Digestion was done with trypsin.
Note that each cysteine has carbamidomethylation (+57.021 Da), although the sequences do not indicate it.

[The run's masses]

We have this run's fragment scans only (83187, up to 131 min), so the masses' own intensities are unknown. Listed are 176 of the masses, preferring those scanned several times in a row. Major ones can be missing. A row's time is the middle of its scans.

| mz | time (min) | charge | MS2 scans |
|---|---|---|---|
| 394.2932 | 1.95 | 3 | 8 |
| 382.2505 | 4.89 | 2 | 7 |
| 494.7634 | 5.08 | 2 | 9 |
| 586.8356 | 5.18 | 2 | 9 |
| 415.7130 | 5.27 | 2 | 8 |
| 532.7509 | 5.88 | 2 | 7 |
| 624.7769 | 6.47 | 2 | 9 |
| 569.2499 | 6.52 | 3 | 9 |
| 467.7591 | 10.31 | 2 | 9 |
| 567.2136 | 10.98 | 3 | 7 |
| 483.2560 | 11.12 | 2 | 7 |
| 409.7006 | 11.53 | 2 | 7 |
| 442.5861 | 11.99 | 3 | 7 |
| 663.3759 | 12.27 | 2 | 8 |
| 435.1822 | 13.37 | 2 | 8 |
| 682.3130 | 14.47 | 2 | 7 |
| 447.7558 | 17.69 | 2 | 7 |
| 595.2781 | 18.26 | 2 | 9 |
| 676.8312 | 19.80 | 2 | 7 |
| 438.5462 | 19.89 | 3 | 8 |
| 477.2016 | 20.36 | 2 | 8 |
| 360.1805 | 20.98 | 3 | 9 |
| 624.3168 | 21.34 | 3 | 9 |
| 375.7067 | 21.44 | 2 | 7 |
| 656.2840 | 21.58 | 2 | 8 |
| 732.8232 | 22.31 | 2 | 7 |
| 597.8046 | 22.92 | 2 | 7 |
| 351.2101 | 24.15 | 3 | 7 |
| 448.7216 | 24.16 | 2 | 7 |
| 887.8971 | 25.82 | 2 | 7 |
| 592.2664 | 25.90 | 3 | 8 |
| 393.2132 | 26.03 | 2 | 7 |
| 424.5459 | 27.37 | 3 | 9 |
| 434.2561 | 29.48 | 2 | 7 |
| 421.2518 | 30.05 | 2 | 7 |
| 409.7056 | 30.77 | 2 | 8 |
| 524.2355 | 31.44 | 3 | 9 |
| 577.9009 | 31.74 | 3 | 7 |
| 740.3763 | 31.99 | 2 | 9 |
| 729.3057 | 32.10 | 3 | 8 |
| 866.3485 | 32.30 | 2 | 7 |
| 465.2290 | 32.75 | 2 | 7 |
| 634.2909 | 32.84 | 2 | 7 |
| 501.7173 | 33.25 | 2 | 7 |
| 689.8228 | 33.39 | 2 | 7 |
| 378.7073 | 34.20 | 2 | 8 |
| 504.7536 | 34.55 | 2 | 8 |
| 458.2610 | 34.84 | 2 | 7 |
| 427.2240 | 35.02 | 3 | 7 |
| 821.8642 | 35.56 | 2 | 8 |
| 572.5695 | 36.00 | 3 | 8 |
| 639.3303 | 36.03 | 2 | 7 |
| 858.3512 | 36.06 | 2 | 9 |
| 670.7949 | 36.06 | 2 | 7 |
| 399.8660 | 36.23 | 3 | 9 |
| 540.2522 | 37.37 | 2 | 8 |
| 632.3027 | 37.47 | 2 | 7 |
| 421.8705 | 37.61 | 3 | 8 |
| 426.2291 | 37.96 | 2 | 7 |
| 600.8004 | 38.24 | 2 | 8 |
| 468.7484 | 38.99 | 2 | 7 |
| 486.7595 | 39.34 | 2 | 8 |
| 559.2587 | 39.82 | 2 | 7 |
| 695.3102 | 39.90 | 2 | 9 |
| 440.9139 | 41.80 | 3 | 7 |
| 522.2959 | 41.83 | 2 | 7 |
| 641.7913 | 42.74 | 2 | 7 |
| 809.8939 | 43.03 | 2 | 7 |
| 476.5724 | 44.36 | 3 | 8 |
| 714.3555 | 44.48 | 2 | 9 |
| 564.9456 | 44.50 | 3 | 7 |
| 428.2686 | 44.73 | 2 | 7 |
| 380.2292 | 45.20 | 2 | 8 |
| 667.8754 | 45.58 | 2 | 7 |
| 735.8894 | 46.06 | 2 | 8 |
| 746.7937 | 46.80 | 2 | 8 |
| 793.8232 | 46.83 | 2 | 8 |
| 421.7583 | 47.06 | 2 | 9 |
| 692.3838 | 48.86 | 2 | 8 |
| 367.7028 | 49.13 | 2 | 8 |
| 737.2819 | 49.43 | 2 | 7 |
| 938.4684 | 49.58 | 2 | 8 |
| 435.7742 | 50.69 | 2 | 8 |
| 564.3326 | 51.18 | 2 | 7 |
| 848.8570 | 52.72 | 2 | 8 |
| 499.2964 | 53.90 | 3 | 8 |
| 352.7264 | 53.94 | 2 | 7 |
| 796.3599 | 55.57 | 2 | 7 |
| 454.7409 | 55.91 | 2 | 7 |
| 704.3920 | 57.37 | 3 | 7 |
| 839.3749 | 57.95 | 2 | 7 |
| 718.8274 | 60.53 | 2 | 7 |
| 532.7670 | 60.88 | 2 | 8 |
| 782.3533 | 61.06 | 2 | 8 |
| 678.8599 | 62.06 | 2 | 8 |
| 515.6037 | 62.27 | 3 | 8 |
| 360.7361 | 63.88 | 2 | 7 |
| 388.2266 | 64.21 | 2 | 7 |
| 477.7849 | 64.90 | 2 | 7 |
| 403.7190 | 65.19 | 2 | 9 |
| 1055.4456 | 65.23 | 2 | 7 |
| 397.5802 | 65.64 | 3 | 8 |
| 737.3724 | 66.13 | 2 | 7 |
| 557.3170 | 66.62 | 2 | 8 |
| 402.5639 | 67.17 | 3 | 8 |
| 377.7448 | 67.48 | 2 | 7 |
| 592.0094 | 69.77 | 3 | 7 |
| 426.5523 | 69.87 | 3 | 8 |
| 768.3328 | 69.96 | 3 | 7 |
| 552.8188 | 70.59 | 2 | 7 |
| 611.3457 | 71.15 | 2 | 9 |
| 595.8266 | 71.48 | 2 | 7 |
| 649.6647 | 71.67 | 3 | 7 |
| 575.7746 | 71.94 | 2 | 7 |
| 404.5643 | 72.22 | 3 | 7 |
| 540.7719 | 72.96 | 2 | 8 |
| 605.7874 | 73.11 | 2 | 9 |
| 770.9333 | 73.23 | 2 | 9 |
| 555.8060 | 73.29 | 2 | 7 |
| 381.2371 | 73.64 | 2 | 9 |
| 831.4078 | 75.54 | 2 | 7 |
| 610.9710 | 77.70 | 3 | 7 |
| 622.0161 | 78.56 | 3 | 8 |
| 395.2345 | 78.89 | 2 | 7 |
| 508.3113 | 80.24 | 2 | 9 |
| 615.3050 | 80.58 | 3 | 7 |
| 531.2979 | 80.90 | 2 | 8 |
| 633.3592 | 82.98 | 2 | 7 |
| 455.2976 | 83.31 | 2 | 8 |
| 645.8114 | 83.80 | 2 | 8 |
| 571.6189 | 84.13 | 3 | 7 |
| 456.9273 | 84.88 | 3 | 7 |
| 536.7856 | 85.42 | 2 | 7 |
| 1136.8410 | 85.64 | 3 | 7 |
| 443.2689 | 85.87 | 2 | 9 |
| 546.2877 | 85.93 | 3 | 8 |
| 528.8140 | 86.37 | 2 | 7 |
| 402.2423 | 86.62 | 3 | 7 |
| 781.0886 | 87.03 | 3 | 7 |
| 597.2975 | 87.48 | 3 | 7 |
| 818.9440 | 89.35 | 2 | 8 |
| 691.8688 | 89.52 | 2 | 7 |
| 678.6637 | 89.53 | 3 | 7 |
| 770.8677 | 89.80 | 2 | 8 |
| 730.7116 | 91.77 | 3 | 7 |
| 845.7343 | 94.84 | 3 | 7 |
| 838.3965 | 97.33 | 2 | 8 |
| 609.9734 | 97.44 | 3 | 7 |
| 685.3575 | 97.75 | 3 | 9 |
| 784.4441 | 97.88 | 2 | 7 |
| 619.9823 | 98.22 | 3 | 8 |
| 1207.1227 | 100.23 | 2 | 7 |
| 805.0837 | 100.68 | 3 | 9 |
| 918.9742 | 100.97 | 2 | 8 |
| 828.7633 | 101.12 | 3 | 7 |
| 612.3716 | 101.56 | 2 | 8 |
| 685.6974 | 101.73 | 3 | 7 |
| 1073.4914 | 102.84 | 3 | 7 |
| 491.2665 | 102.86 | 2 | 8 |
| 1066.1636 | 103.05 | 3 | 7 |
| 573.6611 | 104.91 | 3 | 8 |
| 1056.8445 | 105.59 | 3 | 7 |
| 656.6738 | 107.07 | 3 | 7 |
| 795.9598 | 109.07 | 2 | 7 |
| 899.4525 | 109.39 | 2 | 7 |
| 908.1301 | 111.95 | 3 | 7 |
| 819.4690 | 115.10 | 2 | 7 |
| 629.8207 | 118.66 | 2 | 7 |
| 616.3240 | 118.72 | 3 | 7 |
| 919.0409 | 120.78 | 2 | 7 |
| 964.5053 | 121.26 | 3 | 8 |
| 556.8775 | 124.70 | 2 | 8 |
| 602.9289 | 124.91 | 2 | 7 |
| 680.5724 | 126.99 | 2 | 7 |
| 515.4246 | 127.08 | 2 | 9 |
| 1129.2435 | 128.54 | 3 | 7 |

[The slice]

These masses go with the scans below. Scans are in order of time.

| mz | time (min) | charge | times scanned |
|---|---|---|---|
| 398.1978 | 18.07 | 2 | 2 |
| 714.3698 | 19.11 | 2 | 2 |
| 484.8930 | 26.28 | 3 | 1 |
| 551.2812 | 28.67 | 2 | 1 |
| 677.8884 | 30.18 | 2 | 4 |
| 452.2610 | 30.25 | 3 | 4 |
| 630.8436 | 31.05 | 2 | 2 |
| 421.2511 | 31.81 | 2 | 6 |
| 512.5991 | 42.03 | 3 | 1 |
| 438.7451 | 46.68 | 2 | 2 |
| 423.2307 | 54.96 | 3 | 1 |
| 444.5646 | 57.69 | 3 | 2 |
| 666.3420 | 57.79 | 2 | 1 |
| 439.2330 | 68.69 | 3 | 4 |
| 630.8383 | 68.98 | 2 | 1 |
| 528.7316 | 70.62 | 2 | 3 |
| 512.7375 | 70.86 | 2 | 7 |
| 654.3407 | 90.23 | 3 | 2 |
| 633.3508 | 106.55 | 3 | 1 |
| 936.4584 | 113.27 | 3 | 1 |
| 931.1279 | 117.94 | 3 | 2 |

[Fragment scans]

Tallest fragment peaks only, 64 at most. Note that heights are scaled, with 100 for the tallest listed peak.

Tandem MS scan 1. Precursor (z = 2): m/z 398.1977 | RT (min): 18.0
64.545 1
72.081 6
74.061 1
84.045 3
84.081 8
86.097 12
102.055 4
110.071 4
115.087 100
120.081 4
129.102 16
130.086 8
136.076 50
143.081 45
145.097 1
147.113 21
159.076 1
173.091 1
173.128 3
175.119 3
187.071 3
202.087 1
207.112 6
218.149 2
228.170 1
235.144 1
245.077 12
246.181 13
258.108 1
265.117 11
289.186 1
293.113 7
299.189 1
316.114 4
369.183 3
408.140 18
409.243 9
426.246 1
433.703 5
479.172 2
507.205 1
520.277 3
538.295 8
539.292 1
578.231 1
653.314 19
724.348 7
Putative IDs:
  AADEYVK 99%
What each peak is:
72.081: immonium V
84.045: immonium E-H2O
84.081: immonium K-NH3
102.055: immonium E
115.087: a2
129.102: y1-H2O
130.086: y1-NH3
136.076: immonium Y
143.081: b2
147.113: y1
159.076: int AD-CO
187.071: int AD
228.170: y2-H2O
245.077: int DE
246.181: y2
258.108: b3
265.117: int EY-CO
293.113: int EY
316.114: int ADE
408.140: int DEY
409.243: y3
507.205: int DEYV
520.277: y4-H2O
653.314: y5
724.348: y6

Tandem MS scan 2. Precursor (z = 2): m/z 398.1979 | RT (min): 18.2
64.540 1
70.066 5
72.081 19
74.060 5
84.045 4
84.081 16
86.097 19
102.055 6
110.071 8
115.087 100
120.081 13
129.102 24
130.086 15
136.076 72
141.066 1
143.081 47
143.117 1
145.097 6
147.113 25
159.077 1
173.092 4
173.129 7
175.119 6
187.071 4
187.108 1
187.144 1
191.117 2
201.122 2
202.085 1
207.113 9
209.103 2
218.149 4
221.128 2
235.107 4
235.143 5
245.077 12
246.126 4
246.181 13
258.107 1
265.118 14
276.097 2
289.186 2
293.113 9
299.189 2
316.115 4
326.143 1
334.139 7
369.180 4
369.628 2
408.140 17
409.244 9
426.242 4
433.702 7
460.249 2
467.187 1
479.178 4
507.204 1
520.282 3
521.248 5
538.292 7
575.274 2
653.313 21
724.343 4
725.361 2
Same precursor as scan 1 and at about the same time. Shared peaks include that scan's b2, b3, y1, y2, y3, y5 and y6.
Putative IDs:
  AADEYVK 99%
What each peak is:
72.081: immonium V
84.045: immonium E-H2O
84.081: immonium K-NH3
102.055: immonium E
115.087: a2
129.102: y1-H2O
130.086: y1-NH3
136.076: immonium Y
143.081: b2
147.113: y1
159.077: int AD-CO
187.071: int AD
245.077: int DE
246.181: y2
258.107: b3
265.118: int EY-CO
293.113: int EY
316.115: int ADE
408.140: int DEY
409.244: y3
479.178: int ADEY
507.204: int DEYV
653.313: y5
724.343: y6

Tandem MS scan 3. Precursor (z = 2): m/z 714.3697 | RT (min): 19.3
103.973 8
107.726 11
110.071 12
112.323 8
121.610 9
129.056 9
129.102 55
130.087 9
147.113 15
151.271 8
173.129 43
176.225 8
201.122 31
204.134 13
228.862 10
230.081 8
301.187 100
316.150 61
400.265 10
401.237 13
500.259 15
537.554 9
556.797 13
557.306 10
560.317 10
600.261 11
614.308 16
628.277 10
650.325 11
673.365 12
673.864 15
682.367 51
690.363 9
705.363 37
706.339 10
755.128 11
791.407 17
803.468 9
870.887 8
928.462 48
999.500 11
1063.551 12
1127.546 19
Putative IDs:
  SIDIAHTNM[Oxidation]KPGK 99%
What each peak is:
110.071: immonium H
129.102: y1-H2O
130.087: y1-NH3
147.113: y1
173.129: a2
201.122: b2
204.134: y2
301.187: y3
316.150: b3
500.259: y9(2+)
556.797: y10(2+)
614.308: y11(2+)
682.367: p-CH4SO(2+)
690.363: y6
705.363: p-H2O(2+)
791.407: y7
928.462: y8
999.500: y9
1063.551: b10-CH4SO
1127.546: b10

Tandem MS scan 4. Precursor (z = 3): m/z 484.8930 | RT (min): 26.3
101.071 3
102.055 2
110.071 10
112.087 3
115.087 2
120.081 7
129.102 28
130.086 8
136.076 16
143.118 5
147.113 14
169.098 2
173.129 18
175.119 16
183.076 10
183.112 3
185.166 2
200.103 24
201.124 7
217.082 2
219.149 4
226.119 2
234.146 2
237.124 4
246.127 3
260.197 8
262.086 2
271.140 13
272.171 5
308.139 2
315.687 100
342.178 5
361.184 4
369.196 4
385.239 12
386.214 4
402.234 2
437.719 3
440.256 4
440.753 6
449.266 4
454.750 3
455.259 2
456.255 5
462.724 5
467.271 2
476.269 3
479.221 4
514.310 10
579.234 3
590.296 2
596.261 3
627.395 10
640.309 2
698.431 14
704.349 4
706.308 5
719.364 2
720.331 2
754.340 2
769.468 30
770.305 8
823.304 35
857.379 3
Putative IDs: no confident match

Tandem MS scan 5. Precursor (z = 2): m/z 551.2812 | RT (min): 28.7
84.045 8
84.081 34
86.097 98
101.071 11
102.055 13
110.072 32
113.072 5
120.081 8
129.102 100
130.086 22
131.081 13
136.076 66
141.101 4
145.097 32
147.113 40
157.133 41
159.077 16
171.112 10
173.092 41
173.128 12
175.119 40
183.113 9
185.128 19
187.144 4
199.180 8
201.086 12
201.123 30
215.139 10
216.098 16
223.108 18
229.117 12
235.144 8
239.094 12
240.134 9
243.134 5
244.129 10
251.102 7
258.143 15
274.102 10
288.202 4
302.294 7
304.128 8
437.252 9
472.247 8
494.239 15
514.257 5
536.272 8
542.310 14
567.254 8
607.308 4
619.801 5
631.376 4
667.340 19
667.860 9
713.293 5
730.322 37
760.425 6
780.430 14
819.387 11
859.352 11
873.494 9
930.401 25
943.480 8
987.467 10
Putative IDs:
  IGSLSEHMAR at M+1 99%
What each peak is:
84.045: immonium E-H2O
86.097: immonium L/I
102.055: immonium E
110.072: immonium H
171.112: b2
175.119: y1
240.134: b3-H2O
258.143: b3
494.239: y9(2+)
514.257: y4
713.293: y6-NH3
730.322: y6
987.467: y9

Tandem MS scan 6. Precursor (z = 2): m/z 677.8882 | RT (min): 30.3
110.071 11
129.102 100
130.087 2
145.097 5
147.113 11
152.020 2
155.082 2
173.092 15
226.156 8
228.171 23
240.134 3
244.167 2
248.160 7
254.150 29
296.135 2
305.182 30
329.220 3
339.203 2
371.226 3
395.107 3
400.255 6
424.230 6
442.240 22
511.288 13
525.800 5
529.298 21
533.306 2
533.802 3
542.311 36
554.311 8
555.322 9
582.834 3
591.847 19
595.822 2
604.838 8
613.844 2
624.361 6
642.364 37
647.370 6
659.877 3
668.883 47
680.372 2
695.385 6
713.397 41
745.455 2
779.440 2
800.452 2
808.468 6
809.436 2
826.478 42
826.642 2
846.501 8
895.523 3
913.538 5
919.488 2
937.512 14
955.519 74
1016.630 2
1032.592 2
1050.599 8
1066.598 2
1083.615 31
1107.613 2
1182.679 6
Putative IDs:
  ATVKELASLHGTK 99%
What each peak is:
110.071: immonium H
129.102: y1-H2O
130.087: y1-NH3
145.097: a2
147.113: y1
155.082: b2-H2O
173.092: b2
228.171: int VK
244.167: a3
248.160: y2
254.150: b3-H2O
296.135: int HGT
305.182: y3
329.220: int TVK
371.226: int KEL
400.255: b4
424.230: y4-H2O
442.240: y4
511.288: b5-H2O
525.800: b10(2+)
529.298: b5
533.306: y10-H2O(2+)
533.802: y10-NH3(2+)
542.311: y10(2+)
554.311: b11(2+)
555.322: y5
582.834: y11-H2O(2+)
591.847: y11(2+)
604.838: b12(2+)
642.364: y6
668.883: p-H2O(2+)
695.385: y7-H2O
713.397: y7
800.452: b8
808.468: y8-H2O
826.478: y8
895.523: b9-H2O
913.538: b9
937.512: y9-H2O
955.519: y9
1032.592: b10-H2O
1050.599: b10
1066.598: y10-NH3
1083.615: y10
1107.613: b11
1182.679: y11

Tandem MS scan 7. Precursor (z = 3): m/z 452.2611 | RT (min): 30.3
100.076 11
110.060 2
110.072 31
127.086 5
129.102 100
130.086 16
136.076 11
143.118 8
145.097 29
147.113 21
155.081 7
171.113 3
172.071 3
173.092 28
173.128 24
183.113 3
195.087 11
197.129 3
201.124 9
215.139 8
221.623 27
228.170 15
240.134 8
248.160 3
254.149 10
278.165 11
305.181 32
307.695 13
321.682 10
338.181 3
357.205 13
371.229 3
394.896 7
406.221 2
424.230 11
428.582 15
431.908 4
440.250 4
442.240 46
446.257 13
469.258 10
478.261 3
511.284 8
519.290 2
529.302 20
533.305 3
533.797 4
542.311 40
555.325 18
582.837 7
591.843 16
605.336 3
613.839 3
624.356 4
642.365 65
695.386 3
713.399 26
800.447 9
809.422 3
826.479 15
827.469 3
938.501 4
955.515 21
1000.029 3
The same neutral mass as scan 6, in a different charge state and at about the same time. The peaks in common include scan 6's y4, y5, y6, y7, y8, y9, y10(2+) and y11(2+).
Putative IDs:
  ATVKELASLHGTK 99%
What each peak is:
110.072: immonium H
129.102: y1-H2O
130.086: y1-NH3
145.097: a2
147.113: y1
155.081: b2-H2O
173.092: b2
173.128: int TV-CO
183.113: int TV-H2O
195.087: int HG
201.124: int TV
221.623: y4(2+)
228.170: int VK
248.160: y2
254.149: b3-H2O
278.165: y5(2+)
305.181: y3
321.682: y6(2+)
338.181: int SLH
357.205: y7(2+)
371.229: int KEL
394.896: y11(3+)
424.230: y4-H2O
428.582: y12(3+)
442.240: y4
446.257: p-H2O(3+)
469.258: y9-H2O(2+)
478.261: y9(2+)
511.284: b5-H2O
529.302: b5
533.305: y10-H2O(2+)
533.797: y10-NH3(2+)
542.311: y10(2+)
555.325: y5
582.837: y11-H2O(2+)
591.843: y11(2+)
624.356: y6-H2O
642.365: y6
695.386: y7-H2O
713.399: y7
800.447: b8
826.479: y8
938.501: y9-NH3
955.515: y9

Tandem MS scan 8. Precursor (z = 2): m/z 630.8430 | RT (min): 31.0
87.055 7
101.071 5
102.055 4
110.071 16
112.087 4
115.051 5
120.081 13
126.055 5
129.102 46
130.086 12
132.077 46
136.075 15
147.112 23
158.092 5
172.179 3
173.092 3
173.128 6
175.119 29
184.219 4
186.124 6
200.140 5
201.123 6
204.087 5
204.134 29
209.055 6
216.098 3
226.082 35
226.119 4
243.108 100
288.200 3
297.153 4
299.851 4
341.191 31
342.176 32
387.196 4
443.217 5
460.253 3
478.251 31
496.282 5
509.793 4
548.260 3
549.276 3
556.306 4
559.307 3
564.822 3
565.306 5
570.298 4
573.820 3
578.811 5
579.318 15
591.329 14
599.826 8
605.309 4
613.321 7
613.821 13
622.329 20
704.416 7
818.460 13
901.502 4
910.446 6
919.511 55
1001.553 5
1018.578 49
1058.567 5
Putative IDs:
  NQVTNLLHHGK 99%
What each peak is:
87.055: a1
101.071: immonium Q
110.071: immonium H
129.102: y1-H2O
130.086: y1-NH3
147.112: y1
173.128: int VT-CO
186.124: y2-H2O
201.123: int VT
204.134: y2
216.098: int TN
226.082: b2-NH3
243.108: b2
341.191: y3
342.176: b3
443.217: b4
460.253: y8(2+)
478.251: y4
509.793: y9(2+)
549.276: b10-NH3(2+)
564.822: y10-H2O(2+)
565.306: y10-NH3(2+)
573.820: y10(2+)
591.329: y5
622.329: p-NH3(2+)
704.416: y6
818.460: y7
901.502: y8-H2O
919.511: y8
1001.553: y9-NH3
1018.578: y9

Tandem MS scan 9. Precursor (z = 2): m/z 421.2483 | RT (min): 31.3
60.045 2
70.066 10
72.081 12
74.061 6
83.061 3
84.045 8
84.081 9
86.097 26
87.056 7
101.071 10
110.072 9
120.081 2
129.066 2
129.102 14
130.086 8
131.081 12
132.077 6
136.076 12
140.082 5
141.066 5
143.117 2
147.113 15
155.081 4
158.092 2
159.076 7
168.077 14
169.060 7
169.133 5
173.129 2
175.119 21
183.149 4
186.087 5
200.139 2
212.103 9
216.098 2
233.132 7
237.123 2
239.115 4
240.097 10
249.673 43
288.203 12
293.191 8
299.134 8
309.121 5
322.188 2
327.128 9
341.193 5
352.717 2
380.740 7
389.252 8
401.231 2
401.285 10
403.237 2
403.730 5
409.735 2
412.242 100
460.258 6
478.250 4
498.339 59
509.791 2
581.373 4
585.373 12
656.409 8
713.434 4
Putative IDs:
  QGASPILR 99%
What each peak is:
60.045: immonium S
70.066: immonium P
84.045: immonium Q-NH3
86.097: immonium L/I
101.071: a1
129.066: int GA
131.081: int AS-CO
141.066: int AS-H2O
158.092: a2
159.076: int AS
168.077: b2-H2O
169.060: b2-NH3
175.119: y1
186.087: b2
216.098: int GAS
239.115: b3-H2O
240.097: b3-NH3
249.673: y4(2+)
288.203: y2
293.191: y5(2+)
327.128: b4-NH3
401.285: y3
412.242: p-H2O(2+)
498.339: y4
585.373: y5
656.409: y6
713.434: y7

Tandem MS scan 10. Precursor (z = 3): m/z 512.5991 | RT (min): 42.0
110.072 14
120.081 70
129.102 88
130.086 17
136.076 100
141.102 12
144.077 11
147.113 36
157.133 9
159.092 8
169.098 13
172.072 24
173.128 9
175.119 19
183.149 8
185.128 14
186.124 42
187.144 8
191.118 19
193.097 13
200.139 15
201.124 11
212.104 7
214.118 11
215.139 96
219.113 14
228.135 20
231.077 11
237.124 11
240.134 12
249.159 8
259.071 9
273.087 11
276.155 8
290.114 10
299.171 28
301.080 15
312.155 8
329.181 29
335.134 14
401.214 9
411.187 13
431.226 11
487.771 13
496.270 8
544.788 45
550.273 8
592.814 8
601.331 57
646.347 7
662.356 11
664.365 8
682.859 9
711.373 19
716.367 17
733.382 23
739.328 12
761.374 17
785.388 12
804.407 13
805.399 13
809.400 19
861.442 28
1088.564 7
Putative IDs:
  NGYLNIQATREEK 99%
What each peak is:
129.102: y1-H2O
130.086: y1-NH3
136.076: immonium Y
144.077: a2
147.113: y1
172.072: b2
276.155: y2
335.134: b3
431.226: y7(2+)
487.771: y8(2+)
544.788: y9(2+)
592.814: y10-NH3(2+)
601.331: y10(2+)
682.859: y11(2+)
711.373: y12(2+)
733.382: y6
785.388: b7-H2O
861.442: y7
1088.564: y9

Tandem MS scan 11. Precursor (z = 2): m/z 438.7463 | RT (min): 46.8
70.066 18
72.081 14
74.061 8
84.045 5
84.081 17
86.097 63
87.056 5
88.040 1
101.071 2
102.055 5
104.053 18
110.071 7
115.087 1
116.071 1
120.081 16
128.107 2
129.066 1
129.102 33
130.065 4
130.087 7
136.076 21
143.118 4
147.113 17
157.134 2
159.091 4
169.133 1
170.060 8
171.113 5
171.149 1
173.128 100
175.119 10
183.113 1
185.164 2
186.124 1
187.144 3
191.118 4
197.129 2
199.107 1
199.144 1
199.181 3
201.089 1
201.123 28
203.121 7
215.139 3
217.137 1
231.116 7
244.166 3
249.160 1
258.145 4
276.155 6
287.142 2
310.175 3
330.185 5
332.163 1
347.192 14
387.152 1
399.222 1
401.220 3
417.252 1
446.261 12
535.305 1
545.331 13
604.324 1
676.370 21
Putative IDs:
  SLMVVAEK 99%
What each peak is:
72.081: immonium V
84.045: immonium E-H2O
84.081: immonium K-NH3
86.097: immonium L/I
102.055: immonium E
104.053: immonium M
129.102: y1-H2O
130.087: y1-NH3
143.118: int VA-CO
147.113: y1
171.113: int VA
171.149: int VV-CO
173.128: a2
183.113: b2-H2O
199.144: int VV
201.089: int AE
201.123: b2
203.121: int MV-CO
231.116: int MV
258.145: y2-H2O
276.155: y2
330.185: int MVV
332.163: b3
347.192: y3
399.222: int VVAE
401.220: int MVVA
446.261: y4
545.331: y5
676.370: y6

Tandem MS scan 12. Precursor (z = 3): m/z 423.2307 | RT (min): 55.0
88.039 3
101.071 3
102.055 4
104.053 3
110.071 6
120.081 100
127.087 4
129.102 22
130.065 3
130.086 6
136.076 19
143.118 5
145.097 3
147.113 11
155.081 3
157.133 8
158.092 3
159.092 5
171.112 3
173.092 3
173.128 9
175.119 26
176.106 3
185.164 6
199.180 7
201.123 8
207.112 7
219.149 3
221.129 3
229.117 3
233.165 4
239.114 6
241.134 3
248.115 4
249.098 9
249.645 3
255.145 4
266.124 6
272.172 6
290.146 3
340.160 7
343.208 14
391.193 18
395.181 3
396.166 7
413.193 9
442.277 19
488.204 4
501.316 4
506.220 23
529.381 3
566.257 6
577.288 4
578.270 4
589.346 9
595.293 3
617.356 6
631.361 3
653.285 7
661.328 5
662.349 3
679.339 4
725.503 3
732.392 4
Putative IDs:
  THTPELFVAPR 99%
What each peak is:
102.055: immonium E
110.071: immonium H
120.081: immonium F
143.118: int VA-CO
158.092: y1-NH3
171.112: int VA
175.119: y1
239.114: b2
255.145: y2-NH3
272.172: y2
340.160: b3
343.208: y3
442.277: y4
566.257: b5
589.346: y5
661.328: b6-H2O
679.339: b6

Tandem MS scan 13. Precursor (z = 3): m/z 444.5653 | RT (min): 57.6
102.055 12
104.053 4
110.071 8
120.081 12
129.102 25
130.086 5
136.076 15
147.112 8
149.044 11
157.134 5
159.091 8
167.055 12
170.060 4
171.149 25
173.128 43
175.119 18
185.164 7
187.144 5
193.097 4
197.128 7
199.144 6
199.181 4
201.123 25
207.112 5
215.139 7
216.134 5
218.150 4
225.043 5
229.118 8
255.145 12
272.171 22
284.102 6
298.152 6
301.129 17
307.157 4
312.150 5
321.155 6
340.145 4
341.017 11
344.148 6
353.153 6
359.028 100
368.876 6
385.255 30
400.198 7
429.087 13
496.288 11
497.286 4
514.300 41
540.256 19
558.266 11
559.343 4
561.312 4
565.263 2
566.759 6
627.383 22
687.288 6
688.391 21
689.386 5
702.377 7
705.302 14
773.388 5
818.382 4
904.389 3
Putative IDs:
  YHVGTM[Oxidation]IEIPR 99%
What each peak is:
102.055: immonium E
104.053: immonium M
110.071: immonium H
136.076: immonium Y
175.119: y1
255.145: y2-NH3
272.171: y2
301.129: b2
344.148: b6-H2O(2+)
353.153: b6(2+)
385.255: y3
400.198: b3
496.288: y4-H2O
514.300: y4
540.256: b5-H2O
558.266: b5
627.383: y5
687.288: b6-H2O
705.302: b6
818.382: b7

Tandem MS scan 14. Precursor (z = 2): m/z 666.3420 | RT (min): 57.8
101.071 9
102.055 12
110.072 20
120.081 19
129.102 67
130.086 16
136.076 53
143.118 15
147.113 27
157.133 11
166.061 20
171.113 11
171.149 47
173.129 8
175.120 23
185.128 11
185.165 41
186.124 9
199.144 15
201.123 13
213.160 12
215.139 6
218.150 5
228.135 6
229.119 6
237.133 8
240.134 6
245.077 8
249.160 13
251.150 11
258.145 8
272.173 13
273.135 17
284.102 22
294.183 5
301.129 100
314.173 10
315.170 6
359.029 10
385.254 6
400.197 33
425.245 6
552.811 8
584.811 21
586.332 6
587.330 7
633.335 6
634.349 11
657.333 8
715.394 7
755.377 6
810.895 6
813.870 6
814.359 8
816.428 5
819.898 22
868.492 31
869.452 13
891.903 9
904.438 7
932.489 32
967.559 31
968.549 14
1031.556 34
The same neutral mass as scan 13, at another charge and at about the same time. Shared peaks include scan 13's b2, b3, y1, y2 and y3.
Putative IDs:
  YHVGTM[Oxidation]IEIPR 99%
What each peak is:
102.055: immonium E
110.072: immonium H
136.076: immonium Y
175.120: y1
240.134: int VGT-H2O
258.145: int VGT
272.173: y2
273.135: a2
301.129: b2
385.254: y3
400.197: b3
552.811: y10-CH4SO(2+)
584.811: y10(2+)
657.333: p-H2O(2+)
868.492: y8-CH4SO
932.489: y8
967.559: y9-CH4SO
1031.556: y9

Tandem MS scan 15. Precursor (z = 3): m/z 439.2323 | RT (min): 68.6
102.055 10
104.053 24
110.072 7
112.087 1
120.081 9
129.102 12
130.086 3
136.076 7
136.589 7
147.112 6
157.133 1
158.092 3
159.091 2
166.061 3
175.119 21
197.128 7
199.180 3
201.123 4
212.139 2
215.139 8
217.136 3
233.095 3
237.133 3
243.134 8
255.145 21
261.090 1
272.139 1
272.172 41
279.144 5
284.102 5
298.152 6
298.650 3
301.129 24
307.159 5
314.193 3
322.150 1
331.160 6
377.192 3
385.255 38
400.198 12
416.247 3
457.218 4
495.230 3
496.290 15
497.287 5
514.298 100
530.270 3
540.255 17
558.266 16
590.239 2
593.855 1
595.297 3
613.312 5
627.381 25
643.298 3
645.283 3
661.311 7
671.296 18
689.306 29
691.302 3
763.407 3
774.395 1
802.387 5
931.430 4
Relative to scan 14, this peptide measures about 15.99 Da lighter. The peaks in common include scan 14's b2, b3, y1, y2 and y3.
Putative IDs:
  YHVGTMIEIPR 99%
What each peak is:
102.055: immonium E
104.053: immonium M
110.072: immonium H
112.087: immonium R-NH3
136.076: immonium Y
136.589: y2(2+)
158.092: y1-NH3
175.119: y1
215.139: int IE-CO
233.095: int TM
237.133: int HV
243.134: int IE
255.145: y2-NH3
272.172: y2
301.129: b2
314.193: y5(2+)
385.255: y3
400.198: b3
457.218: b4
496.290: y4-H2O
514.298: y4
530.270: a5
540.255: b5-H2O
558.266: b5
627.381: y5
661.311: a6
671.296: b6-H2O
689.306: b6
774.395: a7
802.387: b7
931.430: b8

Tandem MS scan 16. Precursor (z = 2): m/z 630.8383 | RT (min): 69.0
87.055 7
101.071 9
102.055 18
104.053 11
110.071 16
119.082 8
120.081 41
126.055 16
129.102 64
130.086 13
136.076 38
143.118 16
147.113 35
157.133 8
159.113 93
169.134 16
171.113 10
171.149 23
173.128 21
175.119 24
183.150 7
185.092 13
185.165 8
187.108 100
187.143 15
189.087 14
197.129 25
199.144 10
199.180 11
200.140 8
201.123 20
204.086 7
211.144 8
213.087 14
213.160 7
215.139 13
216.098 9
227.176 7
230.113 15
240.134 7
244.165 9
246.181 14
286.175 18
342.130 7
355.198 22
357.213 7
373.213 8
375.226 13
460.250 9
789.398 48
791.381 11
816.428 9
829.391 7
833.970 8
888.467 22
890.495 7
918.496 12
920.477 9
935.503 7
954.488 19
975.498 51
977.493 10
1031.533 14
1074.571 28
Putative IDs:
  SVVSVGDEIEVK 99%
What each peak is:
102.055: immonium E
129.102: y1-H2O
130.086: y1-NH3
147.113: y1
159.113: a2
171.149: int VV-CO
187.108: b2
199.144: int VV
246.181: y2
286.175: b3
355.198: b4-H2O
357.213: y3-H2O
375.226: y3
789.398: y7
888.467: y8
975.498: y9
1074.571: y10

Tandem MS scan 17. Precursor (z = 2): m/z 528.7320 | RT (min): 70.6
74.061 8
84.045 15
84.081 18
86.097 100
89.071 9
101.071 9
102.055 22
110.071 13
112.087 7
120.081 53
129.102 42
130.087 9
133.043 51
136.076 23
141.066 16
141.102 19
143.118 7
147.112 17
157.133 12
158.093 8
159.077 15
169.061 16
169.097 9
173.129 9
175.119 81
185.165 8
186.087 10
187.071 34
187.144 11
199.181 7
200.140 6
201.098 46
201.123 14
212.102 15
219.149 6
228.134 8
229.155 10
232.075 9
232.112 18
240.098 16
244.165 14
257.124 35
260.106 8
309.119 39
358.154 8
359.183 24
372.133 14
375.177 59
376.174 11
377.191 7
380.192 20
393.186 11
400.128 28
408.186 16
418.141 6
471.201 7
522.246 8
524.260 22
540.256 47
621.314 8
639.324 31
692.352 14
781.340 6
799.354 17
Putative IDs:
  EGACVFW[Dioxidation]R 90%
What each peak is:
84.045: immonium E-H2O
102.055: a1
112.087: immonium R-NH3
120.081: immonium F
133.043: immonium C(cam)
158.093: y1-NH3
159.077: a2
169.061: b2-H2O
175.119: y1
187.071: b2
240.098: b3-H2O
375.177: y2-H2O
393.186: y2
400.128: b4-H2O
418.141: b4
522.246: y3-H2O
540.256: y3
621.314: y4-H2O
639.324: y4
799.354: y5

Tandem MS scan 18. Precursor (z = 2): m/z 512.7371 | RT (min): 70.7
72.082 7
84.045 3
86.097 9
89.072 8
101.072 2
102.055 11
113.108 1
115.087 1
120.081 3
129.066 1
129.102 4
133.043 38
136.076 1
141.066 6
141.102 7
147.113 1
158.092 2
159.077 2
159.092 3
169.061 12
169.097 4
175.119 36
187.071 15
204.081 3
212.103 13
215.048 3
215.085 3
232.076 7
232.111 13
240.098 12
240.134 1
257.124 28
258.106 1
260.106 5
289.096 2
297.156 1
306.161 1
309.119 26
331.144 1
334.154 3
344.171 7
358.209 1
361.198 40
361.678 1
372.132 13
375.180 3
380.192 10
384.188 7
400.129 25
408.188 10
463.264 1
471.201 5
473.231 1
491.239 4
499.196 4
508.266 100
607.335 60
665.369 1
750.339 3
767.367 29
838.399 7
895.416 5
Compared with scan 17, this peptide measures about 31.99 Da lighter. Shared peaks include scan 17's b2 and y1. Moved by the same mass: that scan's y2 to 361.198, y3 to 508.266, y4 to 607.335, y5 to 767.367.
Putative IDs:
  EGACVFWR 99%
What each peak is:
72.082: immonium V
84.045: immonium E-H2O
101.072: int GA-CO
102.055: a1
120.081: immonium F
129.066: int GA
133.043: immonium C(cam)
158.092: y1-NH3
159.077: a2
159.092: immonium W
169.061: b2-H2O
175.119: y1
187.071: b2
204.081: int AC-CO
232.076: int AC
232.111: int CV-CO
240.098: b3-H2O
258.106: b3
260.106: int CV
289.096: int GAC
306.161: int FW-CO
331.144: int ACV
334.154: int FW
344.171: y2-NH3
361.198: y2
384.188: y5(2+)
400.129: b4-H2O
491.239: y3-NH3
499.196: b5-H2O
508.266: y3
607.335: y4
750.339: y5-NH3
767.367: y5
838.399: y6
895.416: y7

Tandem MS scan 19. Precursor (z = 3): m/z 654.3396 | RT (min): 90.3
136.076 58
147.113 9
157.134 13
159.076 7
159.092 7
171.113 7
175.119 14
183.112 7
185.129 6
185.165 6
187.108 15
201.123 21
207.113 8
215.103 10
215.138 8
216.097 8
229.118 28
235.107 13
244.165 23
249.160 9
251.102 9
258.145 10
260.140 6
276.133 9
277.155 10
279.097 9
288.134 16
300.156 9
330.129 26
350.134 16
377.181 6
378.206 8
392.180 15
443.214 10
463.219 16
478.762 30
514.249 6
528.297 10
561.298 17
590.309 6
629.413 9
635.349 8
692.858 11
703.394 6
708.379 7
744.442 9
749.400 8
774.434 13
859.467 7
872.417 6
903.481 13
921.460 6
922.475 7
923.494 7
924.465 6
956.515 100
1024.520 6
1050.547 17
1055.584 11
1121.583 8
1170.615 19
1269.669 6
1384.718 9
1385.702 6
Putative IDs:
  IDYAIDVDVPDDNIVKR at M+1 99%
What each peak is:
136.076: immonium Y
157.134: int AI-CO
175.119: y1
185.129: int AI
187.108: int DV-CO
201.123: a2
207.113: int YA-CO
215.103: int DV
229.118: b2
235.107: int YA
251.102: int DY-CO
279.097: int DY
300.156: int AID
330.129: int DVD
350.134: int DYA
392.180: b3
443.214: int IDVD
463.219: b4
478.762: y8(2+)
528.297: y9(2+)
629.413: y5
635.349: y11(2+)
692.858: y12(2+)
744.442: y6
749.400: y13(2+)
859.467: y7
956.515: y8
1055.584: y9
1170.615: y10
1269.669: y11
1384.718: y12

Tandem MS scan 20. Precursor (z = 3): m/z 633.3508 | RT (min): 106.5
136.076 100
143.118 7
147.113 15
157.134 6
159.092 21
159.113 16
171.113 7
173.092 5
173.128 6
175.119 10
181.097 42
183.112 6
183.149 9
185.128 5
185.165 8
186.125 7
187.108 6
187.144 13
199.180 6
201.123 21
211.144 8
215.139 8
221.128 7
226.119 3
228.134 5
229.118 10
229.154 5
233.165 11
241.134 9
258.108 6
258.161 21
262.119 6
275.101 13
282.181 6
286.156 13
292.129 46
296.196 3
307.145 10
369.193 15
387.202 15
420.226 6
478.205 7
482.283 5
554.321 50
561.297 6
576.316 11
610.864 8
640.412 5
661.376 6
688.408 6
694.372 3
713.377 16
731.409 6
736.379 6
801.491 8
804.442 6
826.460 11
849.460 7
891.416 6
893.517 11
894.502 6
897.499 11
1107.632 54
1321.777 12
Putative IDs:
  YQWVTLPLALHGVICK 99%
What each peak is:
136.076: immonium Y
147.113: y1
157.134: int LA-CO
159.092: immonium W
173.128: int VT-CO
183.112: int VT-H2O
183.149: int LP-CO
185.128: int LA
187.144: int TL-CO
201.123: int VT
211.144: int LP
215.139: int TL
258.161: int WV-CO
275.101: b2-NH3
282.181: int PLA
286.156: int WV
292.129: b2
307.145: y2
369.193: int WVT-H2O
387.202: int WVT
420.226: y3
478.205: b3
554.321: y10(2+)
576.316: y5
610.864: y11(2+)
713.377: y6
826.460: y7
897.499: y8
1107.632: y10
1321.777: y12

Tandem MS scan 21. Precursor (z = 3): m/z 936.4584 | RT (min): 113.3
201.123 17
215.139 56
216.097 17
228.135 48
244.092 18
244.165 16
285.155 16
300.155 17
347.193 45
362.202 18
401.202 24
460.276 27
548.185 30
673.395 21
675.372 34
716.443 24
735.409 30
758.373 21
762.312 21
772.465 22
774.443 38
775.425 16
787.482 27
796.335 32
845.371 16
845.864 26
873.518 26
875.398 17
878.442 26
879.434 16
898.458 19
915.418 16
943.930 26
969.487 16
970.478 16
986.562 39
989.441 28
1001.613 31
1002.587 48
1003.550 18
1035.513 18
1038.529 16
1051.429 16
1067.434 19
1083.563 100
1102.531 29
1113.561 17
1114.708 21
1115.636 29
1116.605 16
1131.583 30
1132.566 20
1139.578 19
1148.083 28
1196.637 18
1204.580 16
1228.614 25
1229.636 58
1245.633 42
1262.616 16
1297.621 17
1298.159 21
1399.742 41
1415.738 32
Putative IDs:
  ASMPGMM[Oxidation]DTILNLGLNEEVVNTLAEK at M+1 25%
  ASMP[Oxidation]GMMDTILNLGLNEEVVNTLAEK at M+1 25%
  ASMPGM[Oxidation]MDTILNLGLNEEVVNTLAEK at M+1 20%
  ASM[Oxidation]PGMMDTILNLGLNEEVVNTLAEK at M+1 10%
These differ only in where the modification sits.
What each peak is, assuming the first:
347.193: y3
460.276: y4
675.372: y6
774.443: y7
873.518: y8
1051.429: b10
1113.561: y10-H2O
1131.583: y10
1228.614: y11-NH3
1245.633: y11
1415.738: y13

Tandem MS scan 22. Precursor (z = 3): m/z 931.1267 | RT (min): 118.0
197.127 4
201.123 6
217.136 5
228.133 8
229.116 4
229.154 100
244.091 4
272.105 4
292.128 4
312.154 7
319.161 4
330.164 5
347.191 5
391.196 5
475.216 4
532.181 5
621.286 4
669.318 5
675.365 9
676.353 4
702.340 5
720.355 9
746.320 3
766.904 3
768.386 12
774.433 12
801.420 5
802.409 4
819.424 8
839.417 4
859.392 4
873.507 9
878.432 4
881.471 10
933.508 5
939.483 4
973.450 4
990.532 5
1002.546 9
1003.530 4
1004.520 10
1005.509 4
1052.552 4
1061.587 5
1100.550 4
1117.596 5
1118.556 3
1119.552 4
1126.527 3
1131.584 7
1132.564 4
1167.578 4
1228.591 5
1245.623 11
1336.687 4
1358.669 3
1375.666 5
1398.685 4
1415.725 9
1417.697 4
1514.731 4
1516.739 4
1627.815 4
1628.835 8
Putative IDs:
  ASMPGMMDTILNLGLNEEVVNTLAEK at M+1 50%
  ASMPGMMDTILN[Deamidated]LGLNEEVVNTLAEK 35%
The 1 Da shift has two readings: isotope or deamidation.
What each peak is, assuming the first:
272.105: b3-H2O
330.164: y3-NH3
347.191: y3
675.365: y6
774.433: y7
873.507: y8
1002.546: y9
1131.584: y10
1228.591: y11-NH3
1245.623: y11
1398.685: y13-NH3
1415.725: y13

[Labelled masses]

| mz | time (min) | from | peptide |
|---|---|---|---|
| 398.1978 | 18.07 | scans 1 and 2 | AADEYVK |
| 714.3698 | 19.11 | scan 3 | SIDIAHTNM[Oxidation]KPGK |
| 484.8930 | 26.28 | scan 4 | no label |
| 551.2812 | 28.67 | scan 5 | IGSLSEHMAR at M+1 |
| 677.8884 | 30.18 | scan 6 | ATVKELASLHGTK |
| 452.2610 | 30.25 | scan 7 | ATVKELASLHGTK |
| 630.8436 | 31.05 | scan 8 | NQVTNLLHHGK |
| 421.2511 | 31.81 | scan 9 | QGASPILR |
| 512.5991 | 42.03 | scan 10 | NGYLNIQATREEK |
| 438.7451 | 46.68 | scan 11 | SLMVVAEK |
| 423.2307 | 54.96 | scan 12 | THTPELFVAPR |
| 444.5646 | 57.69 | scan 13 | YHVGTM[Oxidation]IEIPR |
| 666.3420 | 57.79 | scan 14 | YHVGTM[Oxidation]IEIPR |
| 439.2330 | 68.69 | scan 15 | YHVGTMIEIPR |
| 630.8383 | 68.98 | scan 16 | SVVSVGDEIEVK |
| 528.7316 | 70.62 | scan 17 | EGACVFW[Dioxidation]R |
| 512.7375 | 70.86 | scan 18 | EGACVFWR |
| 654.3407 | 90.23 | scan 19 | IDYAIDVDVPDDNIVKR at M+1 |
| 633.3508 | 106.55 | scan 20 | YQWVTLPLALHGVICK |
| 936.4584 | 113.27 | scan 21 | ASMPGMM[Oxidation]DTILNLGLNEEVVNTLAEK at M+1 (site uncertain) |
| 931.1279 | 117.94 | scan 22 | ASMPGMMDTILNLGLNEEVVNTLAEK at M+1 (uncertain) |